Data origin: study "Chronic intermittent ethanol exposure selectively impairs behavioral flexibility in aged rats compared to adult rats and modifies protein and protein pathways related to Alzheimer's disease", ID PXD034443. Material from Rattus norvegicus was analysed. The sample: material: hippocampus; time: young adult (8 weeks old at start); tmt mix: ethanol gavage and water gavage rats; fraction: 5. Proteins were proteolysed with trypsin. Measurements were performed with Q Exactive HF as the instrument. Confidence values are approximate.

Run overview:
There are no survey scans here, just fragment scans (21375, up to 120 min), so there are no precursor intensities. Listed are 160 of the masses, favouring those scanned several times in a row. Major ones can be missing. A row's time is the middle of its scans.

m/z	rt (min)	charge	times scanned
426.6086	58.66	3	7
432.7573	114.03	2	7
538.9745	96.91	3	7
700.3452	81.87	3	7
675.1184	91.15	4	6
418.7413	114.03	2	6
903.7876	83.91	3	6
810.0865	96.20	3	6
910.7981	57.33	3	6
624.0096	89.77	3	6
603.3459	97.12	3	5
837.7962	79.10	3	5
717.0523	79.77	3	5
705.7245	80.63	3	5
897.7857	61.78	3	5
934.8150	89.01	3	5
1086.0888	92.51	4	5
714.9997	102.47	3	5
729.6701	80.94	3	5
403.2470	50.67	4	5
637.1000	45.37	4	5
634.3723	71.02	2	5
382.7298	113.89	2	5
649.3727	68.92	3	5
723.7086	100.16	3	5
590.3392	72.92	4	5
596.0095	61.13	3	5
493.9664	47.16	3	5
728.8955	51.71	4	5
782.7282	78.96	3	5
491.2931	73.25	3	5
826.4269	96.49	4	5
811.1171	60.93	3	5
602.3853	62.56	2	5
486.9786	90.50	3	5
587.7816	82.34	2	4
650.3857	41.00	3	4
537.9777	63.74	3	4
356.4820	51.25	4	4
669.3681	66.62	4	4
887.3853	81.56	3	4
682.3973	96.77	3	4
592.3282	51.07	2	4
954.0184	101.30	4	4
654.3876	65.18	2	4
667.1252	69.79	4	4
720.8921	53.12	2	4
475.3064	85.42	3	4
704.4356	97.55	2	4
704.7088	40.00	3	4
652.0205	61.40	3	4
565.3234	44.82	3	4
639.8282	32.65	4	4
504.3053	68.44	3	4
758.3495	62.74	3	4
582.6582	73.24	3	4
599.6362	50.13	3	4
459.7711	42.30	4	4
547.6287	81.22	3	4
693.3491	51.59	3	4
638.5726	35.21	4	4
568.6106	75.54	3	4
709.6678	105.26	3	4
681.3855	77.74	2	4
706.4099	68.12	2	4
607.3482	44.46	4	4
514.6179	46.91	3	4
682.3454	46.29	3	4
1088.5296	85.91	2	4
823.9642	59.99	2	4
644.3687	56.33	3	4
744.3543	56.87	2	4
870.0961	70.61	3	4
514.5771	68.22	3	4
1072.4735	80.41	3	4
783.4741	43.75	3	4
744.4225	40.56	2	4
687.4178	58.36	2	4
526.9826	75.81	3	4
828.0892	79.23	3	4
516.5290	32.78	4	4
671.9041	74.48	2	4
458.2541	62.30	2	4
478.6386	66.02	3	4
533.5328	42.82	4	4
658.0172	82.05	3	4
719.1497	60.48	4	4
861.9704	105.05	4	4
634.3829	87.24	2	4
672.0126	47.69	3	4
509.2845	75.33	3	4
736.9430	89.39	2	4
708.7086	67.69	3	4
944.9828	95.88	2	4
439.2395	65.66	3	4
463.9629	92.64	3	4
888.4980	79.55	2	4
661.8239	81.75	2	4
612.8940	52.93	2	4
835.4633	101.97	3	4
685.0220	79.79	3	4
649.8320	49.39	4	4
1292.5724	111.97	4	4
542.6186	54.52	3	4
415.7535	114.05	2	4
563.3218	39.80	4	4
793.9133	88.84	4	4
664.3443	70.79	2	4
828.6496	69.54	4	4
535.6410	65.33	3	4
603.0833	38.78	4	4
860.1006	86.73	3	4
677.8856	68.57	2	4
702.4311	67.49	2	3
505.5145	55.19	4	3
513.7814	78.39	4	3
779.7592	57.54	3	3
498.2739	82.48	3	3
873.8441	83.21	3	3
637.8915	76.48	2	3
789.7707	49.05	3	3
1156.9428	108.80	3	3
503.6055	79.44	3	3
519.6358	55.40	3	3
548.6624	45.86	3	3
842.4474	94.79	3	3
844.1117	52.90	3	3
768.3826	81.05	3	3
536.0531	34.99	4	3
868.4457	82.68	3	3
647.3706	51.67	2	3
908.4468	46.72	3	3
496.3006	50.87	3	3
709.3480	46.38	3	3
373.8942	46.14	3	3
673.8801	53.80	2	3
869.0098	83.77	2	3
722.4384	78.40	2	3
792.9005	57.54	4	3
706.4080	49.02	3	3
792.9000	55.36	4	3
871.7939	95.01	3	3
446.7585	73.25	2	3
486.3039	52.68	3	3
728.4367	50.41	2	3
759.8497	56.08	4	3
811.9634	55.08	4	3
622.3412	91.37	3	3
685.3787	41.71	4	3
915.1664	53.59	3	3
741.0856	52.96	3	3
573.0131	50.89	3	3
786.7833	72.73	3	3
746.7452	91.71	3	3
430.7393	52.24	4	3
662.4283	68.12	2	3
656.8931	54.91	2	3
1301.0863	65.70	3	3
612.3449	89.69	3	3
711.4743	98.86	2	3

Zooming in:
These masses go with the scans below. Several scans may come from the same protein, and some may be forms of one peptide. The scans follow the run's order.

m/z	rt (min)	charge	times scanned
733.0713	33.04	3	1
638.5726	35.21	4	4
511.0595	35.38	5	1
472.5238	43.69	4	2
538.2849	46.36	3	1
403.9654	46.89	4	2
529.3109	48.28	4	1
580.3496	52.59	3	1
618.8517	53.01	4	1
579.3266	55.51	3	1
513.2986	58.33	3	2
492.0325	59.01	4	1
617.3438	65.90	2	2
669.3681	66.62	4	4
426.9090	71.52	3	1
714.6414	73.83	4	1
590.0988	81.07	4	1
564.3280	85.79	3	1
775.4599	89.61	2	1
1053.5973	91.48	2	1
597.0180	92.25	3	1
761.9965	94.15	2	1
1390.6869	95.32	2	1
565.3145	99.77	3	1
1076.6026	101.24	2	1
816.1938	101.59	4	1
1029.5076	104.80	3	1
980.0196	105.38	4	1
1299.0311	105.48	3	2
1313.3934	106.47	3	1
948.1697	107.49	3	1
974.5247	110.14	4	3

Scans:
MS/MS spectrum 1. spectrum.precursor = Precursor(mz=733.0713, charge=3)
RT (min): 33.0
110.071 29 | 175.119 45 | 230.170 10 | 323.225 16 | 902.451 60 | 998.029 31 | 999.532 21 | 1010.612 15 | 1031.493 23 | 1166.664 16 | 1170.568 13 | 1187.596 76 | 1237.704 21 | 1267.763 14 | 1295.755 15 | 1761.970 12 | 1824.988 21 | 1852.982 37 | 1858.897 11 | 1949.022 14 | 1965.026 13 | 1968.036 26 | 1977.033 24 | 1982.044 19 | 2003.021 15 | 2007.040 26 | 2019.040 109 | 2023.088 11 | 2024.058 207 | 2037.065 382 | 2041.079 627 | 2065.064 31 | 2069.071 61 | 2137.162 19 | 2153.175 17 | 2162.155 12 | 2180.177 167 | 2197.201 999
Likeliest peptide: (+304.21)-K(+304.21)GTDREPSVNC(+57.02)VAR
Probability correct: 90%
Source protein: BTB/POZ domain-containing protein 8 (Btbd8, D4A0X3)
Assignments:
mz,ion
175.119,y(1)
902.451,y(8)
1010.612,b(4)
1031.493,y(9)
1170.568,y(10)-NH3
1187.596,y(10)
1267.763,a(6)
1295.755,b(6)
1824.988,a(11)
1852.982,b(11)
2023.088,b(13)
2197.201,precursor

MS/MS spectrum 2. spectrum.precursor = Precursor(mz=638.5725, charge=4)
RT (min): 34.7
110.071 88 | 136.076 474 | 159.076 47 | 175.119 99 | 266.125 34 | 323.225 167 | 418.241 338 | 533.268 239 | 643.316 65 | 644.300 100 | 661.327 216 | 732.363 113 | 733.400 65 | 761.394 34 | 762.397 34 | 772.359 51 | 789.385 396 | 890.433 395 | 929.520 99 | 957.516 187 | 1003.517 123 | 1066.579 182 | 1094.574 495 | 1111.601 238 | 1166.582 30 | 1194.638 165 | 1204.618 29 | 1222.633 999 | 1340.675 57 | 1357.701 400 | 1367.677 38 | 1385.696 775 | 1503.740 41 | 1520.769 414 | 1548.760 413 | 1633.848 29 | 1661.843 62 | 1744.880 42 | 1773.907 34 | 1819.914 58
Likeliest peptide: (+304.21)-MTSHPVHQYYLTGAQDGSVR
Probability correct: 99%
Source protein: Dmx-like 2 (Dmxl2, F1M3W5)
Assignments:
mz,ion
110.071,H immonium
136.076,Y immonium
159.076,internal-TG
175.119,y(1)
266.125,internal-HQ
418.241,y(4)
533.268,y(5)
643.316,y(17)+++
644.300,y(6)-NH3
661.327,y(6)
732.363,y(7)
733.400,a(4)
761.394,b(4)
772.359,y(8)-NH3
789.385,y(8)
890.433,y(9)
929.520,a(6)
957.516,b(6)
1003.517,y(10)
1066.579,a(7)
1094.574,b(7)
1166.582,y(11)
1194.638,a(8)
1204.618,b(8)-H2O
1222.633,b(8)
1357.701,a(9)
1367.677,b(9)-H2O
1385.696,b(9)
1520.769,a(10)
1548.760,b(10)
1633.848,a(11)
1661.843,b(11)
1744.880,b(12)-H2O
1819.914,b(13)

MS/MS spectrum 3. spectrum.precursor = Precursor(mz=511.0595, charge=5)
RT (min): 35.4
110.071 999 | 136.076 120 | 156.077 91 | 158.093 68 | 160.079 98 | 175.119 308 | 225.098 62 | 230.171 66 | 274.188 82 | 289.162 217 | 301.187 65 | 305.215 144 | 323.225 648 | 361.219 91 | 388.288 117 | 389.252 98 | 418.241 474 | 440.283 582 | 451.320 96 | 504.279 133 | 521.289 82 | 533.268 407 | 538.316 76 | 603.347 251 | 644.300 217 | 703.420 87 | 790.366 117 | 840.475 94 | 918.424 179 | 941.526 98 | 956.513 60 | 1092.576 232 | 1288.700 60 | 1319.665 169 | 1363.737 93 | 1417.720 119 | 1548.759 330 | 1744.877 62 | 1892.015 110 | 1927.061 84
The same neutral mass as scan 2, at another charge. Recurring here: that scan's b(10), y(1), y(4) and y(5).
Likeliest peptide: (+304.21)-MTSHPVHQYYLTGAQDGSVR
Probability correct: 90%
Source protein: Dmx-like 2 (Dmxl2, F1M3W5)
Assignments:
mz,ion
110.071,H immonium
136.076,Y immonium
158.093,y(1)-NH3
175.119,y(1)
225.098,internal-SH
274.188,y(2)
305.215,cleaved tag
361.219,y(3)
418.241,y(4)
533.268,y(5)
644.300,y(6)-NH3
1548.759,b(10)
1744.877,b(12)-H2O

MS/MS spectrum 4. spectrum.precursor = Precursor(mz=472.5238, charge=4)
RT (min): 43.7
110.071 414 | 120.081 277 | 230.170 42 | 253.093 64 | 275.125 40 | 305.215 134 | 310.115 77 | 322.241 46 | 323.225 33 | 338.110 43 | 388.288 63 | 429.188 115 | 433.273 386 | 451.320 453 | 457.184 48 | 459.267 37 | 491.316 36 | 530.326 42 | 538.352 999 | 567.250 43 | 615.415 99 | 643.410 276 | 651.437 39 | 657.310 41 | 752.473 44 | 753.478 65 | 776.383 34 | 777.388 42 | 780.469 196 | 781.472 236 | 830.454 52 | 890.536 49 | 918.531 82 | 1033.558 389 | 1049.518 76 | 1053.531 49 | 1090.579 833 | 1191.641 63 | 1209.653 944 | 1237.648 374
Likeliest peptide: (+304.21)-QPIHHN(+0.98)GFISK(+304.21)
Probability correct: 90%
Source protein: Dmx-like 2 (Dmxl2, F1M3W5)
Assignments:
mz,ion
110.071,H immonium
120.081,F immonium
253.093,internal-HN(+0.98)
275.125,internal-HH
305.215,cleaved tag
310.115,internal-HN(+0.98)G
433.273,b(1)
451.320,y(1)
457.184,internal-HN(+0.98)GF
459.267,b(5)++
530.326,b(2)
538.352,y(2)
615.415,a(3)
643.410,b(3)
651.437,y(3)
657.310,internal-PIHHN(+0.98)G
752.473,a(4)
780.469,b(4)
781.472,y(4)-NH3
1090.579,y(7)-NH3

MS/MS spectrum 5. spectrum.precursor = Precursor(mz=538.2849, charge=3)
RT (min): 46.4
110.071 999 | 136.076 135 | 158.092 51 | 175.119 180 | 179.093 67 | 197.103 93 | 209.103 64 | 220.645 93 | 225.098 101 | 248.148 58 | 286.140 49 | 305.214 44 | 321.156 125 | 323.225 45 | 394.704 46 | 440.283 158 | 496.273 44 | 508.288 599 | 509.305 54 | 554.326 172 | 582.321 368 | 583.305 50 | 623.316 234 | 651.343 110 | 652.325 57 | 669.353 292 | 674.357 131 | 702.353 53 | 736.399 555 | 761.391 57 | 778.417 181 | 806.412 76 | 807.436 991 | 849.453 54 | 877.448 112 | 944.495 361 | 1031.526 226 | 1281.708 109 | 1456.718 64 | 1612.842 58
Likeliest peptide: (+304.21)-NYSHALDGLYR
Probability correct: 99%
Source protein: Mitochondrial dicarboxylate carrier (Slc25a10, O89035)
Assignments:
mz,ion
110.071,H immonium
136.076,Y immonium
158.092,y(1)-NH3
175.119,y(1)
197.103,internal-SH-CO
209.103,internal-HA
225.098,internal-SH
286.140,internal-LDG
305.214,cleaved tag
321.156,y(2)-NH3
394.704,b(4)-H2O++
508.288,y(4)
554.326,a(2)
582.321,b(2)
623.316,y(5)
651.343,b(3)-H2O
652.325,b(3)-NH3
669.353,b(3)
736.399,y(6)
778.417,a(4)
806.412,b(4)
807.436,y(7)
849.453,a(5)
877.448,b(5)
944.495,y(8)
1031.526,y(9)
1612.842,precursor

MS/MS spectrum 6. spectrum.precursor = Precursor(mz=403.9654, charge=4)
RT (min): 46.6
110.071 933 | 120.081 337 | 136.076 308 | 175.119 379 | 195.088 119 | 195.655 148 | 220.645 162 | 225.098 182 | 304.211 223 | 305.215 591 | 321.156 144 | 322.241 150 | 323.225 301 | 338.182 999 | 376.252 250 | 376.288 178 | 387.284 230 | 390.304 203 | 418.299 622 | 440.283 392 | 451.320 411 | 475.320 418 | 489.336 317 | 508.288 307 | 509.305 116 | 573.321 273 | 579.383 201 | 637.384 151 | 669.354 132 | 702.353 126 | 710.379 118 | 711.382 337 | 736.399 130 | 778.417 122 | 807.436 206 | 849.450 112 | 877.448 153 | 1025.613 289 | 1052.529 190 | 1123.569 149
The same neutral mass as scan 5, in a different charge state and at about the same time. Recurring here: that scan's b(3), b(5), y(1), y(4), y(6) and y(7).
Likeliest peptide: (+304.21)-NYSHALDGLYR
Probability correct: 99%
Source protein: Mitochondrial dicarboxylate carrier (Slc25a10, O89035)
Assignments:
mz,ion
110.071,H immonium
136.076,Y immonium
175.119,y(1)
305.215,cleaved tag
321.156,y(2)-NH3
338.182,y(2)
508.288,y(4)
669.354,b(3)
736.399,y(6)
807.436,y(7)
849.450,a(5)
877.448,b(5)

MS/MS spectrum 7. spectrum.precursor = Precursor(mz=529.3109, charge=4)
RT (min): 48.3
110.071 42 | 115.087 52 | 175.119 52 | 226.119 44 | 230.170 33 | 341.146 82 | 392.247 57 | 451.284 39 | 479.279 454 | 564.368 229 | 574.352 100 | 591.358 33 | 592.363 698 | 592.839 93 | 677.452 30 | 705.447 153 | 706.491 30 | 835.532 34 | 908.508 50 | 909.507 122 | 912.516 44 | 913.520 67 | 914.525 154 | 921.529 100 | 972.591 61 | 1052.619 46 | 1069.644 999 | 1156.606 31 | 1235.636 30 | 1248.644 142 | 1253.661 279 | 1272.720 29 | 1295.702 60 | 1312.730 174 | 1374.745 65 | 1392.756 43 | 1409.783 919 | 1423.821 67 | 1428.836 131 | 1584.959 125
Likeliest peptide: (+304.21)-SSIIPQDPHEVK(+304.21)R
Probability correct: 99%
Source protein: Dmx-like 2 (Dmxl2, F1M3W5)
Assignments:
mz,ion
110.071,H immonium
175.119,y(1)
226.119,internal-PQ
341.146,internal-PQD
392.247,b(1)
451.284,a(2)
479.279,b(2)
564.368,a(3)
574.352,b(3)-H2O
592.363,b(3)
592.839,y(7)++
677.452,a(4)
705.447,b(4)
706.491,y(3)
835.532,y(4)
972.591,y(5)
1052.619,y(6)-NH3
1069.644,y(6)
1295.702,y(8)-NH3
1312.730,y(8)
1392.756,y(9)-NH3
1409.783,y(9)

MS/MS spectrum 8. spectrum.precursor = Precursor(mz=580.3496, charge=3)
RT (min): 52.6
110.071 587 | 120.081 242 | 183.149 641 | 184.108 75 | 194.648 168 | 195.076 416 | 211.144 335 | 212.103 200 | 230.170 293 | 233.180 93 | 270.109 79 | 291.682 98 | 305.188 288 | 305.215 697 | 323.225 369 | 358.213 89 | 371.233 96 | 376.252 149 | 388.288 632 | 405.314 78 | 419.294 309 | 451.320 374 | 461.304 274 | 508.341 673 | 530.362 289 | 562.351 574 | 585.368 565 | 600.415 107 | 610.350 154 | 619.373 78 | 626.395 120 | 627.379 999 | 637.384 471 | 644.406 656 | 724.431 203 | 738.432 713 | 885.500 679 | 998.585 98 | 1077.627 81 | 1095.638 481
Likeliest peptide: NPK(+304.21)PIFTEGK(+304.21)
Probability correct: 99%
Source protein: Pyruvate dehydrogenase phosphatase regulatory subunit, mitochondrial (Pdpr, A0A8I5ZQQ3)
Assignments:
mz,ion
120.081,F immonium
183.149,internal-PI-CO
184.108,a(2)
195.076,b(2)-NH3
211.144,internal-PI
212.103,b(2)
305.215,cleaved tag
358.213,internal-PIF
371.233,b(4)++
451.320,y(1)
508.341,y(2)
530.362,internal-PK(+304.21)
619.373,y(3)-H2O
626.395,b(3)-H2O
627.379,b(3)-NH3
637.384,y(3)
644.406,b(3)
724.431,b(4)-NH3
738.432,y(4)
885.500,y(5)
998.585,y(6)
1077.627,y(7)-H2O
1095.638,y(7)

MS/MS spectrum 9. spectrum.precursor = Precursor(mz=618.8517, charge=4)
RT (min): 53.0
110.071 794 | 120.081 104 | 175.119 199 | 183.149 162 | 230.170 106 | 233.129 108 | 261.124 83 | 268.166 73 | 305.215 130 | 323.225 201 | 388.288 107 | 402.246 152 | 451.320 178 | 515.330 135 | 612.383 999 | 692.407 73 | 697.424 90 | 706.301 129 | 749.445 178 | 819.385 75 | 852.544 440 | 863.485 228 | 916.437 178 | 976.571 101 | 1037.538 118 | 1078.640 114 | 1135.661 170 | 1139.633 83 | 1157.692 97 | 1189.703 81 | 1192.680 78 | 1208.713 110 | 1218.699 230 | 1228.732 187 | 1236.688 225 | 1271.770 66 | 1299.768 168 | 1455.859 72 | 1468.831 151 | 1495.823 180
Likeliest peptide: (+304.21)-K(+304.21)DPEGTPYINHPIGVAR
Probability correct: 99%
Source protein: Guanosine-3',5'-bis(diphosphate) 3'-pyrophosphohydrolase MESH1 (Hddc3, A6JCA5)
Assignments:
mz,ion
110.071,H immonium
175.119,y(1)
233.129,internal-PY-CO
261.124,internal-PY
268.166,internal-PIG
305.215,cleaved tag
402.246,y(4)
515.330,y(5)
612.383,y(6)
749.445,y(7)
852.544,b(2)
863.485,y(8)
976.571,y(9)
1078.640,b(4)
1135.661,b(5)
1139.633,y(10)
1218.699,b(6)-H2O

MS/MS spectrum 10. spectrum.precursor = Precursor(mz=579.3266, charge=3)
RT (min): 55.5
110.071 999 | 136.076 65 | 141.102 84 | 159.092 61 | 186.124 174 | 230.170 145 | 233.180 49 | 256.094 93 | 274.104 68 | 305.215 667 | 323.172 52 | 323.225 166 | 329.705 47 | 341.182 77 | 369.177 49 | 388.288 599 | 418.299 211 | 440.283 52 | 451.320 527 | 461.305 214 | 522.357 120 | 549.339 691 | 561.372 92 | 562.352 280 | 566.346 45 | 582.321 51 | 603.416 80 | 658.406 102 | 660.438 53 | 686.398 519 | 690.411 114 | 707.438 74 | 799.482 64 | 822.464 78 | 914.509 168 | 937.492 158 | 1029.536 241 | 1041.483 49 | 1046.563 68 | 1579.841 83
Likeliest peptide: (+304.21)-LMHIDDQQK(+304.21)
Probability correct: 99%
Source protein: BTB/POZ domain-containing protein 8 (Btbd8, D4A0X3)
Assignments:
mz,ion
110.071,H immonium
305.215,cleaved tag
418.299,b(1)
451.320,y(1)
549.339,b(2)
561.372,y(2)-H2O
562.352,y(2)-NH3
658.406,a(3)
686.398,b(3)
690.411,y(3)-NH3
707.438,y(3)
799.482,b(4)
822.464,y(4)
914.509,b(5)
937.492,y(5)
1029.536,b(6)

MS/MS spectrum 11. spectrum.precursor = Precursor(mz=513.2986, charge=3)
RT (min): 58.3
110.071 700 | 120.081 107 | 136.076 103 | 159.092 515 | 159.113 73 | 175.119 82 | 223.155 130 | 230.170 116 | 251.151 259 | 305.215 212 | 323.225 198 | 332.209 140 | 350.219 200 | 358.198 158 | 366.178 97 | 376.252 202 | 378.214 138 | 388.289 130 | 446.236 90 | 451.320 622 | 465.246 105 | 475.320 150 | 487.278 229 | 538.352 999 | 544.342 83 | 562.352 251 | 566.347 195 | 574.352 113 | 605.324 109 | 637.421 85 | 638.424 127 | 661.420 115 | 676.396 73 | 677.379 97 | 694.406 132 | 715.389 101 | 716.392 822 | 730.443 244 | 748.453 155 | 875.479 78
Likeliest peptide: HLVHLDWVSK(+304.21)
Probability correct: 99%
Source protein: Dmx-like 2 (Dmxl2, F1M3W5)
Assignments:
mz,ion
110.071,H immonium
159.092,W immonium
223.155,a(2)
251.151,b(2)
305.215,cleaved tag
332.209,b(3)-H2O
350.219,b(3)
358.198,b(6)++
366.178,internal-HLD
451.320,y(1)
465.246,internal-VHLD
487.278,b(4)
538.352,y(2)
637.421,y(3)
715.389,b(6)

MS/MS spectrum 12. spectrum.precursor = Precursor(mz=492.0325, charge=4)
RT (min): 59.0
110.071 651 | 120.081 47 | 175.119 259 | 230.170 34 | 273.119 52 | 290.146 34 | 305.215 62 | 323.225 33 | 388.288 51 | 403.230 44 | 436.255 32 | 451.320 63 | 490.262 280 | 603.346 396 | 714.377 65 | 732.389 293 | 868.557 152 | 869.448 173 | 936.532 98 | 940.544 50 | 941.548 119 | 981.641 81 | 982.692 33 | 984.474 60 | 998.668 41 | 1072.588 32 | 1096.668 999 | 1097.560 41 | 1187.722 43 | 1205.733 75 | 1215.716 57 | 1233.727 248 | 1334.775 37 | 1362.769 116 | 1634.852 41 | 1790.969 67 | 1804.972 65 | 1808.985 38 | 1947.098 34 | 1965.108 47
Likeliest peptide: (+304.21)-MK(+304.21)LDHELSLDR
Probability correct: 99%
Source protein: Dmx-like 2 (Dmxl2, F1M3W5)
Assignments:
mz,ion
110.071,H immonium
175.119,y(1)
273.119,y(2)-NH3
290.146,y(2)
305.215,cleaved tag
403.230,y(3)
436.255,b(1)
490.262,y(4)
603.346,y(5)
714.377,y(6)-H2O
732.389,y(6)
868.557,b(2)
869.448,y(7)
981.641,b(3)
984.474,y(8)
1096.668,b(4)
1097.560,y(9)
1205.733,a(5)
1215.716,b(5)-H2O
1233.727,b(5)
1334.775,a(6)
1362.769,b(6)
1965.108,precursor

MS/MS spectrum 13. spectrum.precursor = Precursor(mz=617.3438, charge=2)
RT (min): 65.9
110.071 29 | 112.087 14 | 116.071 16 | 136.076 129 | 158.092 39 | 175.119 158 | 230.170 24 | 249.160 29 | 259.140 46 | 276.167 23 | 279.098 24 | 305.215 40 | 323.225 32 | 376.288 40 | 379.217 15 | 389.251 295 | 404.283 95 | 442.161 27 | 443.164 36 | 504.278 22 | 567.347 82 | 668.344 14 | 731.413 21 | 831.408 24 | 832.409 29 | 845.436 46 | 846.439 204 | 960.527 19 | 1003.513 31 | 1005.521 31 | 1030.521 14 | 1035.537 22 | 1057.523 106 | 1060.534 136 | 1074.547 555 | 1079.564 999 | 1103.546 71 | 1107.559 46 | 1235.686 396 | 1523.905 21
Likeliest peptide: (+304.21)-VYYDLTR
Probability correct: 99%
Source protein: 2-oxoglutarate dehydrogenase complex component E1 (Ogdh, Q5XI78)
Assignments:
mz,ion
112.087,R-NH3 immonium
136.076,Y immonium
158.092,y(1)-NH3
175.119,y(1)
259.140,y(2)-NH3
276.167,y(2)
305.215,cleaved tag
376.288,a(1)
389.251,y(3)
404.283,b(1)
442.161,internal-YYD
504.278,y(4)
567.347,b(2)
845.436,b(4)

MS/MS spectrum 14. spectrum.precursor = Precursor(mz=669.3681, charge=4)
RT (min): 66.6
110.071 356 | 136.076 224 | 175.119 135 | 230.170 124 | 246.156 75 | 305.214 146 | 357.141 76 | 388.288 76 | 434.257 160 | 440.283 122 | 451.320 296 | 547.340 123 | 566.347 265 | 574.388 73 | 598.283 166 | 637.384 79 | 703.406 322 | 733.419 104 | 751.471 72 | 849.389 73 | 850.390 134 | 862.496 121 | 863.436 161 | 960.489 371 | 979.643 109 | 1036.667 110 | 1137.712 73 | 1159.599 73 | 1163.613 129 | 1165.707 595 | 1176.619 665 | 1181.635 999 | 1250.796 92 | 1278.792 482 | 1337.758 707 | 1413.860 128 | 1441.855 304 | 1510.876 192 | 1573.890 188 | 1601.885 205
Likeliest peptide: (+304.21)-ELK(+304.21)GELYC(+57.02)LPC(+57.02)HDK(+304.21)
Probability correct: 99%
Source protein: LIM and senescent cell antigen-like-containing domain protein (RGD1560732_predicted, A6K3T2)
Assignments:
mz,ion
110.071,H immonium
136.076,Y immonium
305.214,cleaved tag
434.257,b(1)
451.320,y(1)
547.340,b(2)
566.347,y(2)
703.406,y(3)
863.436,y(4)
960.489,y(5)
979.643,b(3)
1036.667,b(4)
1137.712,a(5)
1165.707,b(5)
1250.796,a(6)
1278.792,b(6)
1413.860,a(7)
1441.855,b(7)
1573.890,a(8)
1601.885,b(8)

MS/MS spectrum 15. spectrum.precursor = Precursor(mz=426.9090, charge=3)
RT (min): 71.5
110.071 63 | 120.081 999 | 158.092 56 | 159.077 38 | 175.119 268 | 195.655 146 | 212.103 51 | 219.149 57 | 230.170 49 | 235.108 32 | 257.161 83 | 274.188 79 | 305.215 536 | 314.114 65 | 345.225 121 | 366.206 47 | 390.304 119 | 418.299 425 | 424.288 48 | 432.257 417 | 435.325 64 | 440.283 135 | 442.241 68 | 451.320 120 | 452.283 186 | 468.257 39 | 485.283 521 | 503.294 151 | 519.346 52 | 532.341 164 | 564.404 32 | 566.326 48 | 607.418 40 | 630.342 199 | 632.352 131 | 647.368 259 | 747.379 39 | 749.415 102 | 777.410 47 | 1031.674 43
Likeliest peptide: (+304.21)-LNDFAS(-18.01)AVR
Probability correct: 40%
Could also be: other (prob. 60%)
Source protein: Cytochrome c oxidase subunit 5A, mitochondrial (Cox5a, P11240), if the peptide is right
Assignments:
mz,ion
120.081,F immonium
158.092,y(1)-NH3
175.119,y(1)
212.103,internal-AS(-18.01)A
257.161,y(2)-NH3
274.188,y(2)
305.215,cleaved tag
345.225,y(3)
390.304,a(1)
418.299,b(1)
468.257,y(5)-NH3
485.283,y(5)
532.341,b(2)
630.342,b(3)-NH3
632.352,y(6)
647.368,b(3)
747.379,y(7)
777.410,b(4)-NH3

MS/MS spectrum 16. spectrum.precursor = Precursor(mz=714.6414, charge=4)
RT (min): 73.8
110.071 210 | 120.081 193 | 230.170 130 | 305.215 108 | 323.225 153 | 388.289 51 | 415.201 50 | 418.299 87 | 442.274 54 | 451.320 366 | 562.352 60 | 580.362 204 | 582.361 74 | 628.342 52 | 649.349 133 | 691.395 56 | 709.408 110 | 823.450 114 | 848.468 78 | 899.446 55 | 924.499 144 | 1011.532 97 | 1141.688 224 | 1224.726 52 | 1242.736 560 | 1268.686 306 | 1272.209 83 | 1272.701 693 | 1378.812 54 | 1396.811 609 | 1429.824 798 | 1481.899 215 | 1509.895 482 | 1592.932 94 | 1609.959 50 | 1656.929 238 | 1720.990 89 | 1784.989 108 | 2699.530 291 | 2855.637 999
Likeliest peptide: (+304.21)-QK(+304.21)FETPGIM(+15.99)QFTNEEK(+304.21)
Probability correct: 99%
Source protein: 2-oxoglutarate dehydrogenase complex component E1 (Ogdh, Q5XI78)
Assignments:
mz,ion
120.081,F immonium
305.215,cleaved tag
415.201,internal-PGIM(+15.99)
451.320,y(1)
562.352,y(2)-H2O
580.362,y(2)
691.395,y(3)-H2O
709.408,y(3)
823.450,y(4)
924.499,y(5)
1141.688,b(4)
1224.726,b(5)-H2O
1242.736,b(5)
1378.812,b(7)-H2O
1396.811,b(7)
1481.899,a(8)
1509.895,b(8)
1592.932,b(9)-CH4SO
1656.929,b(9)
1720.990,b(10)-CH4SO
1784.989,b(10)

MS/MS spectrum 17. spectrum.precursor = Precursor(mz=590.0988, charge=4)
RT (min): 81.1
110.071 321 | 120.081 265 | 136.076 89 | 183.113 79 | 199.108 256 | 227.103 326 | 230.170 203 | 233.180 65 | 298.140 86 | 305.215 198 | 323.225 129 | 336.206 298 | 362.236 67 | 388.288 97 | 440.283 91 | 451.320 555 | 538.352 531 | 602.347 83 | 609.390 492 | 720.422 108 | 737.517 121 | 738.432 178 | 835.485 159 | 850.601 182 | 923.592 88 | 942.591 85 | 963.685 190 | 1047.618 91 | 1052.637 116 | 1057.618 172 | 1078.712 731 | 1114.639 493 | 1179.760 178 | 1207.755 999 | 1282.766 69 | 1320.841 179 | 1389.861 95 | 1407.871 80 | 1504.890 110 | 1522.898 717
Likeliest peptide: (+304.21)-K(+304.21)LLDELSDPEASK(+304.21)
Probability correct: 99%
Source protein: Dmx-like 2 (Dmxl2, F1M3W5)
Assignments:
mz,ion
199.108,internal-PE-CO
227.103,internal-PE
298.140,internal-PEA
305.215,cleaved tag
451.320,y(1)
538.352,y(2)
609.390,y(3)
720.422,y(4)-H2O
737.517,b(1)
738.432,y(4)
835.485,y(5)
850.601,b(2)
963.685,b(3)
1078.712,b(4)
1179.760,a(5)
1207.755,b(5)
1320.841,b(6)
1389.861,b(7)-H2O
1407.871,b(7)
1504.890,b(8)-H2O
1522.898,b(8)

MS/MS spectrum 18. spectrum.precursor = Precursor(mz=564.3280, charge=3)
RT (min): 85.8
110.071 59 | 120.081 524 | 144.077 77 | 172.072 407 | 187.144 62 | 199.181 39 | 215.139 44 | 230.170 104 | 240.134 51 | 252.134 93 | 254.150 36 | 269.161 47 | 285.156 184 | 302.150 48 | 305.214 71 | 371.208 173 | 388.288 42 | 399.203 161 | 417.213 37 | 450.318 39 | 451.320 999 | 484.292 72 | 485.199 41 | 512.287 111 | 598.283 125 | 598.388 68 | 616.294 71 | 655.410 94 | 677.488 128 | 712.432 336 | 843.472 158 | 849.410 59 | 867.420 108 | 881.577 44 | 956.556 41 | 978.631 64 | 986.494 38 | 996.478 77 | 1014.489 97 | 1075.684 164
Likeliest peptide: LTGADGTPPGFLLK(+304.21)
Probability correct: 99%
Source protein: Mitochondrial 2-oxoglutarate/malate carrier protein (Slc25a11, A6HG73)
Assignments:
mz,ion
120.081,F immonium
187.144,a(2)
215.139,b(2)
252.134,internal-PPG
254.150,b(3)-H2O
302.150,internal-PGF
305.214,cleaved tag
399.203,internal-PPGF
451.320,y(1)
512.287,internal-PPGFL
598.283,b(7)-H2O
616.294,b(7)
677.488,y(3)
849.410,b(10)-H2O
867.420,b(10)
881.577,y(5)
978.631,y(6)
986.494,a(11)
996.478,b(11)-H2O
1014.489,b(11)
1075.684,y(7)

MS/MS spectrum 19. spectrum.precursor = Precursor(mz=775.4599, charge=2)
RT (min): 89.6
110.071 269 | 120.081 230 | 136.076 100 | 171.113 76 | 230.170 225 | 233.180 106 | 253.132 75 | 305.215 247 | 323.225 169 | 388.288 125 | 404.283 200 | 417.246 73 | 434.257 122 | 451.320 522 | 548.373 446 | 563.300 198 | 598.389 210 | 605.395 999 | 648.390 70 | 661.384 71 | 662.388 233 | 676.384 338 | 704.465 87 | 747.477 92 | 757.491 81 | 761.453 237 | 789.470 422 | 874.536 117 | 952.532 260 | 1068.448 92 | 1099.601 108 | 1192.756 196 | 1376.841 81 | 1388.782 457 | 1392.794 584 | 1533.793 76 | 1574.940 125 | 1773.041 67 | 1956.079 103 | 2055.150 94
Likeliest peptide: (+304.21)-EELLYFK(+304.21)
Probability correct: 99%
Source protein: N-acetyltaurine hydrolase (Pter, Q63530)
Assignments:
mz,ion
120.081,F immonium
136.076,Y immonium
305.215,cleaved tag
434.257,b(1)
451.320,y(1)
563.300,b(2)
598.389,y(2)
648.390,a(3)
676.384,b(3)
761.453,y(3)
789.470,b(4)
874.536,y(4)
952.532,b(5)
1099.601,b(6)

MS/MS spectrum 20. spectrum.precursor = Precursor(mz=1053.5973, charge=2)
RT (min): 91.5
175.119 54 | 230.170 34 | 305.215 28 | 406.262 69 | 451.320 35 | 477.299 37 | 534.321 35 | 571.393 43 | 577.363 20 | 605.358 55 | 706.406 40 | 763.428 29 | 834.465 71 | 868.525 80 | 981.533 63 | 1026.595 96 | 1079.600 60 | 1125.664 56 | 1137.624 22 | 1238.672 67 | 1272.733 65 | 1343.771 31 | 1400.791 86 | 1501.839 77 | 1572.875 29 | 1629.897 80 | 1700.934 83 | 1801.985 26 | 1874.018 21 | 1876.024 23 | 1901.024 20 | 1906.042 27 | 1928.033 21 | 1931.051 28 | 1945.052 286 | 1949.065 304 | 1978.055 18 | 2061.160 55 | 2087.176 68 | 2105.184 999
Likeliest peptide: (+304.21)-TAGATGAFVGTPAEVALIR
Probability correct: 99%
Source protein: Mitochondrial 2-oxoglutarate/malate carrier protein (Slc25a11, A6HG73)
Assignments:
mz,ion
175.119,y(1)
305.215,cleaved tag
406.262,b(1)
477.299,b(2)
534.321,b(3)
571.393,y(5)
577.363,a(4)
605.358,b(4)
706.406,b(5)
763.428,b(6)
834.465,b(7)
868.525,y(8)
981.533,b(8)
1026.595,y(10)
1125.664,y(11)
1137.624,b(10)
1238.672,b(11)
1272.733,y(12)
1343.771,y(13)
1400.791,y(14)
1501.839,y(15)
1572.875,y(16)
1629.897,y(17)
1700.934,y(18)

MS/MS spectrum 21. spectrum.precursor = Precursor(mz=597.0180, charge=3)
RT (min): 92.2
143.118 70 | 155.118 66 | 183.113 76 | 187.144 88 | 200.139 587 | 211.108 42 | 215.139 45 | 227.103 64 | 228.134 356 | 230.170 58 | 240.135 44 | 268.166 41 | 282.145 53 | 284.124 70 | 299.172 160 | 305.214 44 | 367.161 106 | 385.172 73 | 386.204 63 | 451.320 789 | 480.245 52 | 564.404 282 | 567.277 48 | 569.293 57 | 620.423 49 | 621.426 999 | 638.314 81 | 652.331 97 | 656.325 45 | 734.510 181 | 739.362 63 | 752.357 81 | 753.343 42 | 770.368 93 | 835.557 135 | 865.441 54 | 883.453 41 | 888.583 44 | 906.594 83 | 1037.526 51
Likeliest peptide: NLASPEGTLATLGLK(+304.21)
Probability correct: 99%
Source protein: Dmx-like 2 (Dmxl2, F1M3W5)
Assignments:
mz,ion
187.144,internal-TL-CO
200.139,a(2)
211.108,b(2)-NH3
215.139,internal-TL
227.103,internal-PE
228.134,b(2)
282.145,b(3)-NH3
284.124,internal-PEG
299.172,b(3)
305.214,cleaved tag
385.172,internal-ASPE
386.204,b(4)
451.320,y(1)
564.404,y(2)
569.293,internal-PEGTLA
621.426,y(3)
734.510,y(4)
752.357,b(8)-H2O
753.343,b(8)-NH3
770.368,b(8)
835.557,y(5)
865.441,b(9)-H2O
883.453,b(9)
888.583,y(6)-H2O
906.594,y(6)
1037.526,b(11)-H2O

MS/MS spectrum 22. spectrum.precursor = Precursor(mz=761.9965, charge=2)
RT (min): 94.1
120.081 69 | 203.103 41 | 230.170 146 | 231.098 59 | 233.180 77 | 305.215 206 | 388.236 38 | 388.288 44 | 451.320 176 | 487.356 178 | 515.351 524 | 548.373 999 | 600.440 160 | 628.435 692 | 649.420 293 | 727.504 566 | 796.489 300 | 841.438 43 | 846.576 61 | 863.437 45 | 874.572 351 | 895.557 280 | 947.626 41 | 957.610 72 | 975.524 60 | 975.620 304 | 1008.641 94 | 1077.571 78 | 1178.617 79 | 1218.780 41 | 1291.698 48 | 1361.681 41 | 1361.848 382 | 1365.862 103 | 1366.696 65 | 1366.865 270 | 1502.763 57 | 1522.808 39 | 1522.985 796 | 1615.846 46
Likeliest peptide: (+304.21)-PLIVFTPK(+304.21)
Probability correct: 99%
Source protein: 2-oxoglutarate dehydrogenase complex component E1 (Ogdh, Q5XI78) (or a close relative)
Assignments:
mz,ion
120.081,F immonium
305.215,cleaved tag
451.320,y(1)
487.356,a(2)
515.351,b(2)
548.373,y(2)
600.440,a(3)
628.435,b(3)
649.420,y(3)
727.504,b(4)
796.489,y(4)
846.576,a(5)
874.572,b(5)
895.557,y(5)
947.626,a(6)
957.610,b(6)-H2O
975.620,b(6)
1008.641,y(6)
1522.985,precursor

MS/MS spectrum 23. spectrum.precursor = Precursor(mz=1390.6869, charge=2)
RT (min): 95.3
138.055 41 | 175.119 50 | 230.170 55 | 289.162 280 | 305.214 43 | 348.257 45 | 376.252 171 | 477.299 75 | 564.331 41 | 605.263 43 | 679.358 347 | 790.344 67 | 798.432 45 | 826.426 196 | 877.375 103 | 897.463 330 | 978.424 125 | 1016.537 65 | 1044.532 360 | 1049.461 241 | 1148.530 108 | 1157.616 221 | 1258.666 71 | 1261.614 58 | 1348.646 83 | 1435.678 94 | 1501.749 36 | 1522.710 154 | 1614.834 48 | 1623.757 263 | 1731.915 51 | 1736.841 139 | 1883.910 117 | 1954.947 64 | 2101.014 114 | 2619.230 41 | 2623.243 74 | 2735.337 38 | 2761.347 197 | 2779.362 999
Likeliest peptide: (+304.21)-ATSDFAFITSSSLVATSGQSNDNR
Probability correct: 99%
Source protein: Dmx-like 2 (Dmxl2, F1M3W5)
Assignments:
mz,ion
175.119,y(1)
289.162,y(2)
305.214,cleaved tag
348.257,a(1)
376.252,b(1)
477.299,b(2)
564.331,b(3)
605.263,y(5)
679.358,b(4)
790.344,y(7)
798.432,a(5)
826.426,b(5)
877.375,y(8)
897.463,b(6)
978.424,y(9)
1016.537,a(7)
1044.532,b(7)
1049.461,y(10)
1148.530,y(11)
1157.616,b(8)
1258.666,b(9)
1261.614,y(12)
1348.646,y(13)
1435.678,y(14)
1501.749,b(12)-H2O
1522.710,y(15)
1614.834,b(13)-H2O
1623.757,y(16)
1731.915,b(14)
1736.841,y(17)
1883.910,y(18)
1954.947,y(19)

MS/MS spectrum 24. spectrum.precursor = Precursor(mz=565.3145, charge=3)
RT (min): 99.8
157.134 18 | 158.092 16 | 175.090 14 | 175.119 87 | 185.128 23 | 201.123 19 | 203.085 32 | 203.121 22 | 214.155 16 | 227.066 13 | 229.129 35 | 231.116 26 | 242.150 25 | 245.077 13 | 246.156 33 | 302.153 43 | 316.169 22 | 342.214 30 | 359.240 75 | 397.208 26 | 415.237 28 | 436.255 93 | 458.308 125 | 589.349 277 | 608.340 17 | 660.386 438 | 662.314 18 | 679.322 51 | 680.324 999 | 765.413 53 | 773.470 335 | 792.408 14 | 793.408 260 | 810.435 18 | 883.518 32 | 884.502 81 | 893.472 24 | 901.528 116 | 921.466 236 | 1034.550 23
Likeliest peptide: (+304.21)-MEDIQLAMVIAR
Probability correct: 99%
Source protein: Dmx-like 2 (Dmxl2, F1M3W5)
Assignments:
mz,ion
157.134,internal-LA-CO
158.092,y(1)-NH3
175.090,internal-AM-CO
175.119,y(1)
185.128,internal-LA
203.085,internal-AM
203.121,internal-MV-CO
214.155,internal-IQ-CO
227.066,internal-ED-H2O
229.129,y(2)-NH3
231.116,internal-MV
242.150,internal-IQ
245.077,internal-ED
246.156,y(2)
302.153,internal-AMV
316.169,internal-LAM
342.214,y(3)-NH3
359.240,y(3)
415.237,internal-LAMV
436.255,b(1)
458.308,y(4)
589.349,y(5)
660.386,y(6)
662.314,b(3)-H2O
680.324,b(3)
765.413,a(4)
773.470,y(7)
793.408,b(4)
884.502,y(8)-NH3
893.472,a(5)
901.528,y(8)
921.466,b(5)
1034.550,b(6)

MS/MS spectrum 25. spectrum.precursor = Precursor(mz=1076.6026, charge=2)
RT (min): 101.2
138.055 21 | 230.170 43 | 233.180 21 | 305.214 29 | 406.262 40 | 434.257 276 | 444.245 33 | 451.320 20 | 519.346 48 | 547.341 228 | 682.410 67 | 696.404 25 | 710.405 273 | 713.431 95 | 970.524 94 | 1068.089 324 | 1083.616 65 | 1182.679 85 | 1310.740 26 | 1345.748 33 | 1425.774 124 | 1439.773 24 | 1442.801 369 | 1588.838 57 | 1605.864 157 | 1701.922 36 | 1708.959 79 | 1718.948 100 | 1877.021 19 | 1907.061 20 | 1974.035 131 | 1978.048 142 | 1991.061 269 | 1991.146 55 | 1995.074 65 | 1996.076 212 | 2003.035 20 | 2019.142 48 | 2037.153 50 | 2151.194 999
Likeliest peptide: (+304.21)-EIYPYVIQELRPTLN
Probability correct: 99%
Source protein: Cytochrome c oxidase subunit 5A, mitochondrial (Cox5a, P11240)
Assignments:
mz,ion
305.214,cleaved tag
406.262,a(1)
434.257,b(1)
444.245,y(4)
519.346,a(2)
547.341,b(2)
682.410,a(3)
696.404,y(6)-NH3
710.405,b(3)
713.431,y(6)
970.524,b(5)
1068.089,precursor-NH3++
1083.616,y(9)
1182.679,b(7)
1310.740,b(8)
1345.748,y(11)
1425.774,y(12)-NH3
1439.773,b(9)
1442.801,y(12)
1588.838,y(13)-NH3
1605.864,y(13)
1701.922,y(14)-NH3
1708.959,b(11)
1718.948,y(14)
1907.061,b(13)

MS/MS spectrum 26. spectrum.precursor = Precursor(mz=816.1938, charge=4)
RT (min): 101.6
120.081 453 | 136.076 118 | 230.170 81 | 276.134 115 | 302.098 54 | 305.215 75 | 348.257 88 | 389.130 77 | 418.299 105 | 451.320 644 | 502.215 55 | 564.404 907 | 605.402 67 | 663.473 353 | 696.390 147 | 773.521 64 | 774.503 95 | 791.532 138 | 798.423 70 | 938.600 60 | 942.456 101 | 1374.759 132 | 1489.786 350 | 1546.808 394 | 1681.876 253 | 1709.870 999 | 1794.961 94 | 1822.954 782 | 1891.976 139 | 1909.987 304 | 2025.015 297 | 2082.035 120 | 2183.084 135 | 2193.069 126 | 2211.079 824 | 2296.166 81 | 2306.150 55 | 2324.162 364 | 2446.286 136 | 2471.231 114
Likeliest peptide: (+304.21)-IYDMDK(+304.21)DGYISN(+0.98)GELFQVLK(+304.21)
Probability correct: 95%
Source protein: Calcineurin subunit B type 1 (Ppp3r1, P63100)
Assignments:
mz,ion
120.081,F immonium
136.076,Y immonium
276.134,internal-FQ
302.098,internal-N(+0.98)GE
305.215,cleaved tag
389.130,internal-SN(+0.98)GE
418.299,b(1)
451.320,y(1)
564.404,y(2)
663.473,y(3)
696.390,b(3)
773.521,y(4)-H2O
774.503,y(4)-NH3
791.532,y(4)
938.600,y(5)
942.456,b(5)
1374.759,b(6)
1489.786,b(7)
1546.808,b(8)
1681.876,a(9)
1709.870,b(9)
1794.961,a(10)
1822.954,b(10)
1891.976,b(11)-H2O
1909.987,b(11)
2025.015,b(12)
2082.035,b(13)
2183.084,a(14)
2193.069,b(14)-H2O
2211.079,b(14)
2296.166,a(15)
2306.150,b(15)-H2O
2324.162,b(15)
2471.231,b(16)

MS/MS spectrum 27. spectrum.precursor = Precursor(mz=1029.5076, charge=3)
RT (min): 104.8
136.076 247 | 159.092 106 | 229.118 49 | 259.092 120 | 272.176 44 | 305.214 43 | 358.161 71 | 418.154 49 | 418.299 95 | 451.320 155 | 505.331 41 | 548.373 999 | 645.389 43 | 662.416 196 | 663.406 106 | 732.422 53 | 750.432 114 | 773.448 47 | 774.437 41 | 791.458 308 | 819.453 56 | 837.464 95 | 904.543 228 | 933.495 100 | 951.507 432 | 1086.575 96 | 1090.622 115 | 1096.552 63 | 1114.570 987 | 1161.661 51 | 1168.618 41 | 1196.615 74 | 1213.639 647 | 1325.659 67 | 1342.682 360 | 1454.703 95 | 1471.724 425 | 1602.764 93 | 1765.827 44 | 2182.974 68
Likeliest peptide: (+304.21)-LSGTSSNYVEEMYC(+57.02)AWLENPK(+304.21)
Probability correct: 99%
Source protein: 2-oxoglutarate dehydrogenase complex component E1 (Ogdh, Q5XI78)
Assignments:
mz,ion
136.076,Y immonium
159.092,W immonium
229.118,internal-VE
259.092,internal-EE
305.214,cleaved tag
358.161,internal-VEE
418.154,internal-C(+57.02)AW
418.299,b(1)
451.320,y(1)
505.331,b(2)
548.373,y(2)
645.389,b(4)-H2O
662.416,y(3)
663.406,b(4)
732.422,b(5)-H2O
750.432,b(5)
773.448,y(4)-H2O
774.437,y(4)-NH3
791.458,y(4)
819.453,b(6)-H2O
837.464,b(6)
904.543,y(5)
933.495,b(7)-H2O
951.507,b(7)
1086.575,a(8)
1090.622,y(6)
1096.552,b(8)-H2O
1114.570,b(8)
1161.661,y(7)
1196.615,b(9)-NH3
1213.639,b(9)
1325.659,b(10)-NH3
1342.682,b(10)
1454.703,b(11)-NH3
1471.724,b(11)
1602.764,b(12)
1765.827,b(13)
2182.974,b(16)

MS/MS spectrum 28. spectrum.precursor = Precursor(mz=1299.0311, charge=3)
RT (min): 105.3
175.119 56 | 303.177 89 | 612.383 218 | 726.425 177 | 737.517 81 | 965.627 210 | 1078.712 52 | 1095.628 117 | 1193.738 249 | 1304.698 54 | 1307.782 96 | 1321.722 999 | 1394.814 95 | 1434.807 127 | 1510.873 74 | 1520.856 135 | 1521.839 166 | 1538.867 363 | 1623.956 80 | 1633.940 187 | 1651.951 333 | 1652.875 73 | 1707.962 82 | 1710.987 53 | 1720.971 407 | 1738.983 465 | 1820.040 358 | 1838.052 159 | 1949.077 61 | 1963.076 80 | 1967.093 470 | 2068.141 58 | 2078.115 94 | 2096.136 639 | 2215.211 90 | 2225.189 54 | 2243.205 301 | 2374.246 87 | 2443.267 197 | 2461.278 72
Likeliest peptide: (+304.21)-K(+304.21)LDLDNSGSLSVEEFMSLPELQQNPLVQR
Probability correct: 99%
Source protein: Calcineurin subunit B type 1 (Ppp3r1, P63100)
Assignments:
mz,ion
175.119,y(1)
303.177,y(2)
612.383,y(5)
726.425,y(6)
737.517,b(1)
965.627,b(3)
1078.712,b(4)
1095.628,y(9)
1193.738,b(5)
1304.698,y(11)-NH3
1307.782,b(6)
1321.722,y(11)
1394.814,b(7)
1434.807,y(12)
1510.873,a(9)
1520.856,b(9)-H2O
1521.839,y(13)
1538.867,b(9)
1623.956,a(10)
1633.940,b(10)-H2O
1651.951,b(10)
1652.875,y(14)
1710.987,a(11)
1720.971,b(11)-H2O
1738.983,b(11)
1820.040,b(12)-H2O
1838.052,b(12)
1949.077,b(13)-H2O
1967.093,b(13)
2068.141,a(14)
2078.115,b(14)-H2O
2096.136,b(14)
2215.211,a(15)
2225.189,b(15)-H2O
2243.205,b(15)
2374.246,b(16)
2443.267,b(17)-H2O
2461.278,b(17)

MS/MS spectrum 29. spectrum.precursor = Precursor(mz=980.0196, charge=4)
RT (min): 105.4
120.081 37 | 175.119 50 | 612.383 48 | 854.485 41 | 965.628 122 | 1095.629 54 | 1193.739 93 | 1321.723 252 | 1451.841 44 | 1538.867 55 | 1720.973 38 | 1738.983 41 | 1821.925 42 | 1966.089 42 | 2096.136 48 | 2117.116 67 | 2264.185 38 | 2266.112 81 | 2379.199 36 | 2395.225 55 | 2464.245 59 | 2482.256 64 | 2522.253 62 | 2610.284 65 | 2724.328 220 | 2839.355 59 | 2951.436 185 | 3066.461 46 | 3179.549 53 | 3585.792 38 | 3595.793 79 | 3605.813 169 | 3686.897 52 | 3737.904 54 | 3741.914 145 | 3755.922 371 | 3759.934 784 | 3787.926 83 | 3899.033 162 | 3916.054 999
Likeliest peptide: not identified

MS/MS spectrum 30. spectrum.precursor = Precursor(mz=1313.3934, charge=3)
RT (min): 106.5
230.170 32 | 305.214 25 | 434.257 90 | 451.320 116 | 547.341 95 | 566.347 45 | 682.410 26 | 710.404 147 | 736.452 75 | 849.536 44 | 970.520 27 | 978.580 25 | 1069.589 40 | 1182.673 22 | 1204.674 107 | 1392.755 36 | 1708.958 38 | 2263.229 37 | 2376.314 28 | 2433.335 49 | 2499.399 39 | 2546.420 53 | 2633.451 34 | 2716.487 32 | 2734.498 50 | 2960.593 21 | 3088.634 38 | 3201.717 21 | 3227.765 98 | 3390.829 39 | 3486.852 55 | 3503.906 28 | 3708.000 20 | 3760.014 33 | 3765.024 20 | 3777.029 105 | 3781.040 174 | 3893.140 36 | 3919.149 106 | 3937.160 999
Against scan 25, this peptide measures about 1785.97 Da heavier. Recurring here: scan 25's b(1), b(2), b(3), b(5), b(7) and b(11). Shifted by that mass: that scan's y(6) to 2499.399 (y(20) here).
Likeliest peptide: (+304.21)-EIYPYVIQELRPTLNELGISTPEELGLDK(+304.21)
Probability correct: 99%
Source protein: Cytochrome c oxidase subunit 5A, mitochondrial (Cox5a, P11240)
Assignments:
mz,ion
305.214,cleaved tag
434.257,b(1)
451.320,y(1)
547.341,b(2)
566.347,y(2)
682.410,a(3)
710.404,b(3)
736.452,y(4)
849.536,y(5)
970.520,b(5)
978.580,y(6)
1069.589,b(6)
1182.673,b(7)
1204.674,y(8)
1392.755,y(10)
1708.958,b(11)
2263.229,b(16)
2376.314,b(17)
2433.335,b(18)
2499.399,y(20)
2546.420,b(19)
2633.451,b(20)
2716.487,b(21)-H2O
2734.498,b(21)
2960.593,b(23)

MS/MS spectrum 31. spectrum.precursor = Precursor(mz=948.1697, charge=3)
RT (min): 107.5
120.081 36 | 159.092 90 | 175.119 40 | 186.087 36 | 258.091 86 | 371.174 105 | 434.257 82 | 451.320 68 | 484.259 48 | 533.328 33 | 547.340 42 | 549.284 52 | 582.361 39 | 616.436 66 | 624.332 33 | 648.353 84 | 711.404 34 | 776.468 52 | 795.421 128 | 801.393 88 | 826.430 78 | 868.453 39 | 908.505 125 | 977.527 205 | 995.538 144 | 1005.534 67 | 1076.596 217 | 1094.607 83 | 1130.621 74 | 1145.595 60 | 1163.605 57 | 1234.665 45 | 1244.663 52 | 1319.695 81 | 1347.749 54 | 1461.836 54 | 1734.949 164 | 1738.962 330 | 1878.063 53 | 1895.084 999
Likeliest peptide: (+304.21)-VLVC(+57.02)GGDGTVGWVLDAIDEMK(+304.21)
Probability correct: 90%
Source protein: Diacylglycerol kinase (Dgke, A0A096UWG9)
Assignments:
mz,ion
159.092,W immonium
451.320,y(1)
582.361,y(2)
616.436,b(3)
711.404,y(3)
776.468,b(4)
826.430,y(4)
1005.534,b(7)
1145.595,b(9)-H2O
1163.605,b(9)
1244.663,b(10)-H2O
1319.695,b(11)

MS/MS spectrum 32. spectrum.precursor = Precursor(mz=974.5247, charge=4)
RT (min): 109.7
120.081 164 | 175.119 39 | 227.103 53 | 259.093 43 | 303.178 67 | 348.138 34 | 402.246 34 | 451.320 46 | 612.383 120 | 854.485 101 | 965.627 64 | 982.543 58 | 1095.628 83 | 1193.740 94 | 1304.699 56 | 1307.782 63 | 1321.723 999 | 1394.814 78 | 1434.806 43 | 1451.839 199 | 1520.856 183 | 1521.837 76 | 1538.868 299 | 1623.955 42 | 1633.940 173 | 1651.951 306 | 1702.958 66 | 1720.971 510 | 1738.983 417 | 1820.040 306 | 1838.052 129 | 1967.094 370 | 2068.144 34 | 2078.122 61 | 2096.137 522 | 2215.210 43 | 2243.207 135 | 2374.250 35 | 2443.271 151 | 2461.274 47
Same neutral mass as scan 28, in a different charge state, but 4 min later. The peaks in common include scan 28's b(17), y(1), y(2), y(5), y(9), y(11), y(12) and y(13).
Likeliest peptide: (+304.21)-K(+304.21)LDLDNSGSLSVEEFMSLPELQQNPLVQR
Probability correct: 99%
Source protein: Calcineurin subunit B type 1 (Ppp3r1, P63100)
Assignments:
mz,ion
120.081,F immonium
175.119,y(1)
227.103,internal-PE
259.093,internal-EE
303.178,y(2)
402.246,y(3)
612.383,y(5)
854.485,y(7)
965.627,b(3)
982.543,y(8)
1095.628,y(9)
1193.740,b(5)
1304.699,y(11)-NH3
1307.782,b(6)
1321.723,y(11)
1394.814,b(7)
1434.806,y(12)
1451.839,b(8)
1520.856,b(9)-H2O
1521.837,y(13)
1538.868,b(9)
1623.955,a(10)
1633.940,b(10)-H2O
1651.951,b(10)
1720.971,b(11)-H2O
1738.983,b(11)
1820.040,b(12)-H2O
1838.052,b(12)
1967.094,b(13)
2068.144,a(14)
2078.122,b(14)-H2O
2096.137,b(14)
2215.210,a(15)
2243.207,b(15)
2374.250,b(16)
2443.271,b(17)-H2O
2461.274,b(17)

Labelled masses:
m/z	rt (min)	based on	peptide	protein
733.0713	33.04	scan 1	(+304.21)-K(+304.21)GTDREPSVNC(+57.02)VAR	Btbd8
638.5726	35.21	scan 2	(+304.21)-MTSHPVHQYYLTGAQDGSVR	Dmxl2
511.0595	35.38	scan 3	(+304.21)-MTSHPVHQYYLTGAQDGSVR	Dmxl2
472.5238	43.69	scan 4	(+304.21)-QPIHHN(+0.98)GFISK(+304.21)	Dmxl2
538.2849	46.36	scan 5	(+304.21)-NYSHALDGLYR	Slc25a10
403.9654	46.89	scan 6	(+304.21)-NYSHALDGLYR	Slc25a10
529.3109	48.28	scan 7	(+304.21)-SSIIPQDPHEVK(+304.21)R	Dmxl2
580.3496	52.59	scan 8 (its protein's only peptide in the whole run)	NPK(+304.21)PIFTEGK(+304.21)	Pdpr (rests on one peptide)
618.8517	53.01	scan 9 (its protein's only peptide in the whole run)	(+304.21)-K(+304.21)DPEGTPYINHPIGVAR	Hddc3 (rests on one peptide)
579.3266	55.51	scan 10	(+304.21)-LMHIDDQQK(+304.21)	Btbd8
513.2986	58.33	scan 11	HLVHLDWVSK(+304.21)	Dmxl2
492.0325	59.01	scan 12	(+304.21)-MK(+304.21)LDHELSLDR	Dmxl2
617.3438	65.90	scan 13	(+304.21)-VYYDLTR	Ogdh
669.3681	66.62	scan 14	(+304.21)-ELK(+304.21)GELYC(+57.02)LPC(+57.02)HDK(+304.21)	LIM and senescent cell antigen-like-containing domain protein (A6K3T2)
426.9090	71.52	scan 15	(+304.21)-LNDFAS(-18.01)AVR (only a guess)	Cox5a, if the peptide is right
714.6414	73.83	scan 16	(+304.21)-QK(+304.21)FETPGIM(+15.99)QFTNEEK(+304.21)	Ogdh
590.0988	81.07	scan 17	(+304.21)-K(+304.21)LLDELSDPEASK(+304.21)	Dmxl2
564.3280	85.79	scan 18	LTGADGTPPGFLLK(+304.21)	Slc25a11
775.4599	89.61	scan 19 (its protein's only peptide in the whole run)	(+304.21)-EELLYFK(+304.21)	Pter (rests on one peptide)
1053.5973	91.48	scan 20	(+304.21)-TAGATGAFVGTPAEVALIR	Slc25a11
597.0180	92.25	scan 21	NLASPEGTLATLGLK(+304.21)	Dmxl2
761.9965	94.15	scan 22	(+304.21)-PLIVFTPK(+304.21)	Ogdh (or a close relative)
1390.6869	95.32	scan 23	(+304.21)-ATSDFAFITSSSLVATSGQSNDNR	Dmxl2
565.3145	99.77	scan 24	(+304.21)-MEDIQLAMVIAR	Dmxl2
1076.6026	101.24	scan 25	(+304.21)-EIYPYVIQELRPTLN	Cox5a
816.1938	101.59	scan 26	(+304.21)-IYDMDK(+304.21)DGYISN(+0.98)GELFQVLK(+304.21)	Ppp3r1
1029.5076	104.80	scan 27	(+304.21)-LSGTSSNYVEEMYC(+57.02)AWLENPK(+304.21)	Ogdh
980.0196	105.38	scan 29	unknown	-
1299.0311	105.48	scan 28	(+304.21)-K(+304.21)LDLDNSGSLSVEEFMSLPELQQNPLVQR	Ppp3r1
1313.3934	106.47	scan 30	(+304.21)-EIYPYVIQELRPTLNELGISTPEELGLDK(+304.21)	Cox5a
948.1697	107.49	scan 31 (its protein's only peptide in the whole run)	(+304.21)-VLVC(+57.02)GGDGTVGWVLDAIDEMK(+304.21)	Dgke (rests on one peptide)
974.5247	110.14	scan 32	(+304.21)-K(+304.21)LDLDNSGSLSVEEFMSLPELQQNPLVQR	Ppp3r1

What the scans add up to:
- Scans 1 and 10: 2 peptides of BTB/POZ domain-containing protein 8 (Btbd8, D4A0X3). These scans cover residues 512-520 and 1088-1101 of its 1749 residues.
- Scans 2, 3, 4, 7, 11, 12, 17, 21, 23 and 24: 9 peptides of Dmx-like 2 (Dmxl2, F1M3W5). These scans cover residues 205-217, 444-454, 801-813, 1090-1100, 1169-1178, 1746-1757, 1855-1869, 2789-2808 and 2874-2897 of its 3056 residues.
- Scans 13, 16, 22 and 27: 4 peptides of 2-oxoglutarate dehydrogenase complex component E1 (Ogdh, Q5XI78). These scans cover residues 50-70, 236-251, 853-860 and 908-914 of its 1023 residues. 1 of the peptides could also come from a close relative.
- Scans 18 and 20: 2 peptides of Mitochondrial 2-oxoglutarate/malate carrier protein (Slc25a11, A6HG73). These scans cover residues 109-122 and 128-146 of its 314 residues.
- Scans 25 and 30: 2 peptides of Cytochrome c oxidase subunit 5A, mitochondrial (Cox5a, P11240). These scans cover residues 117-145 of its 146 residues. Scan 15 may belong here too.
- Scans 26, 28 and 32: 2 peptides of Calcineurin subunit B type 1 (Ppp3r1, P63100). These scans cover residues 29-57 and 98-117 of its 170 residues.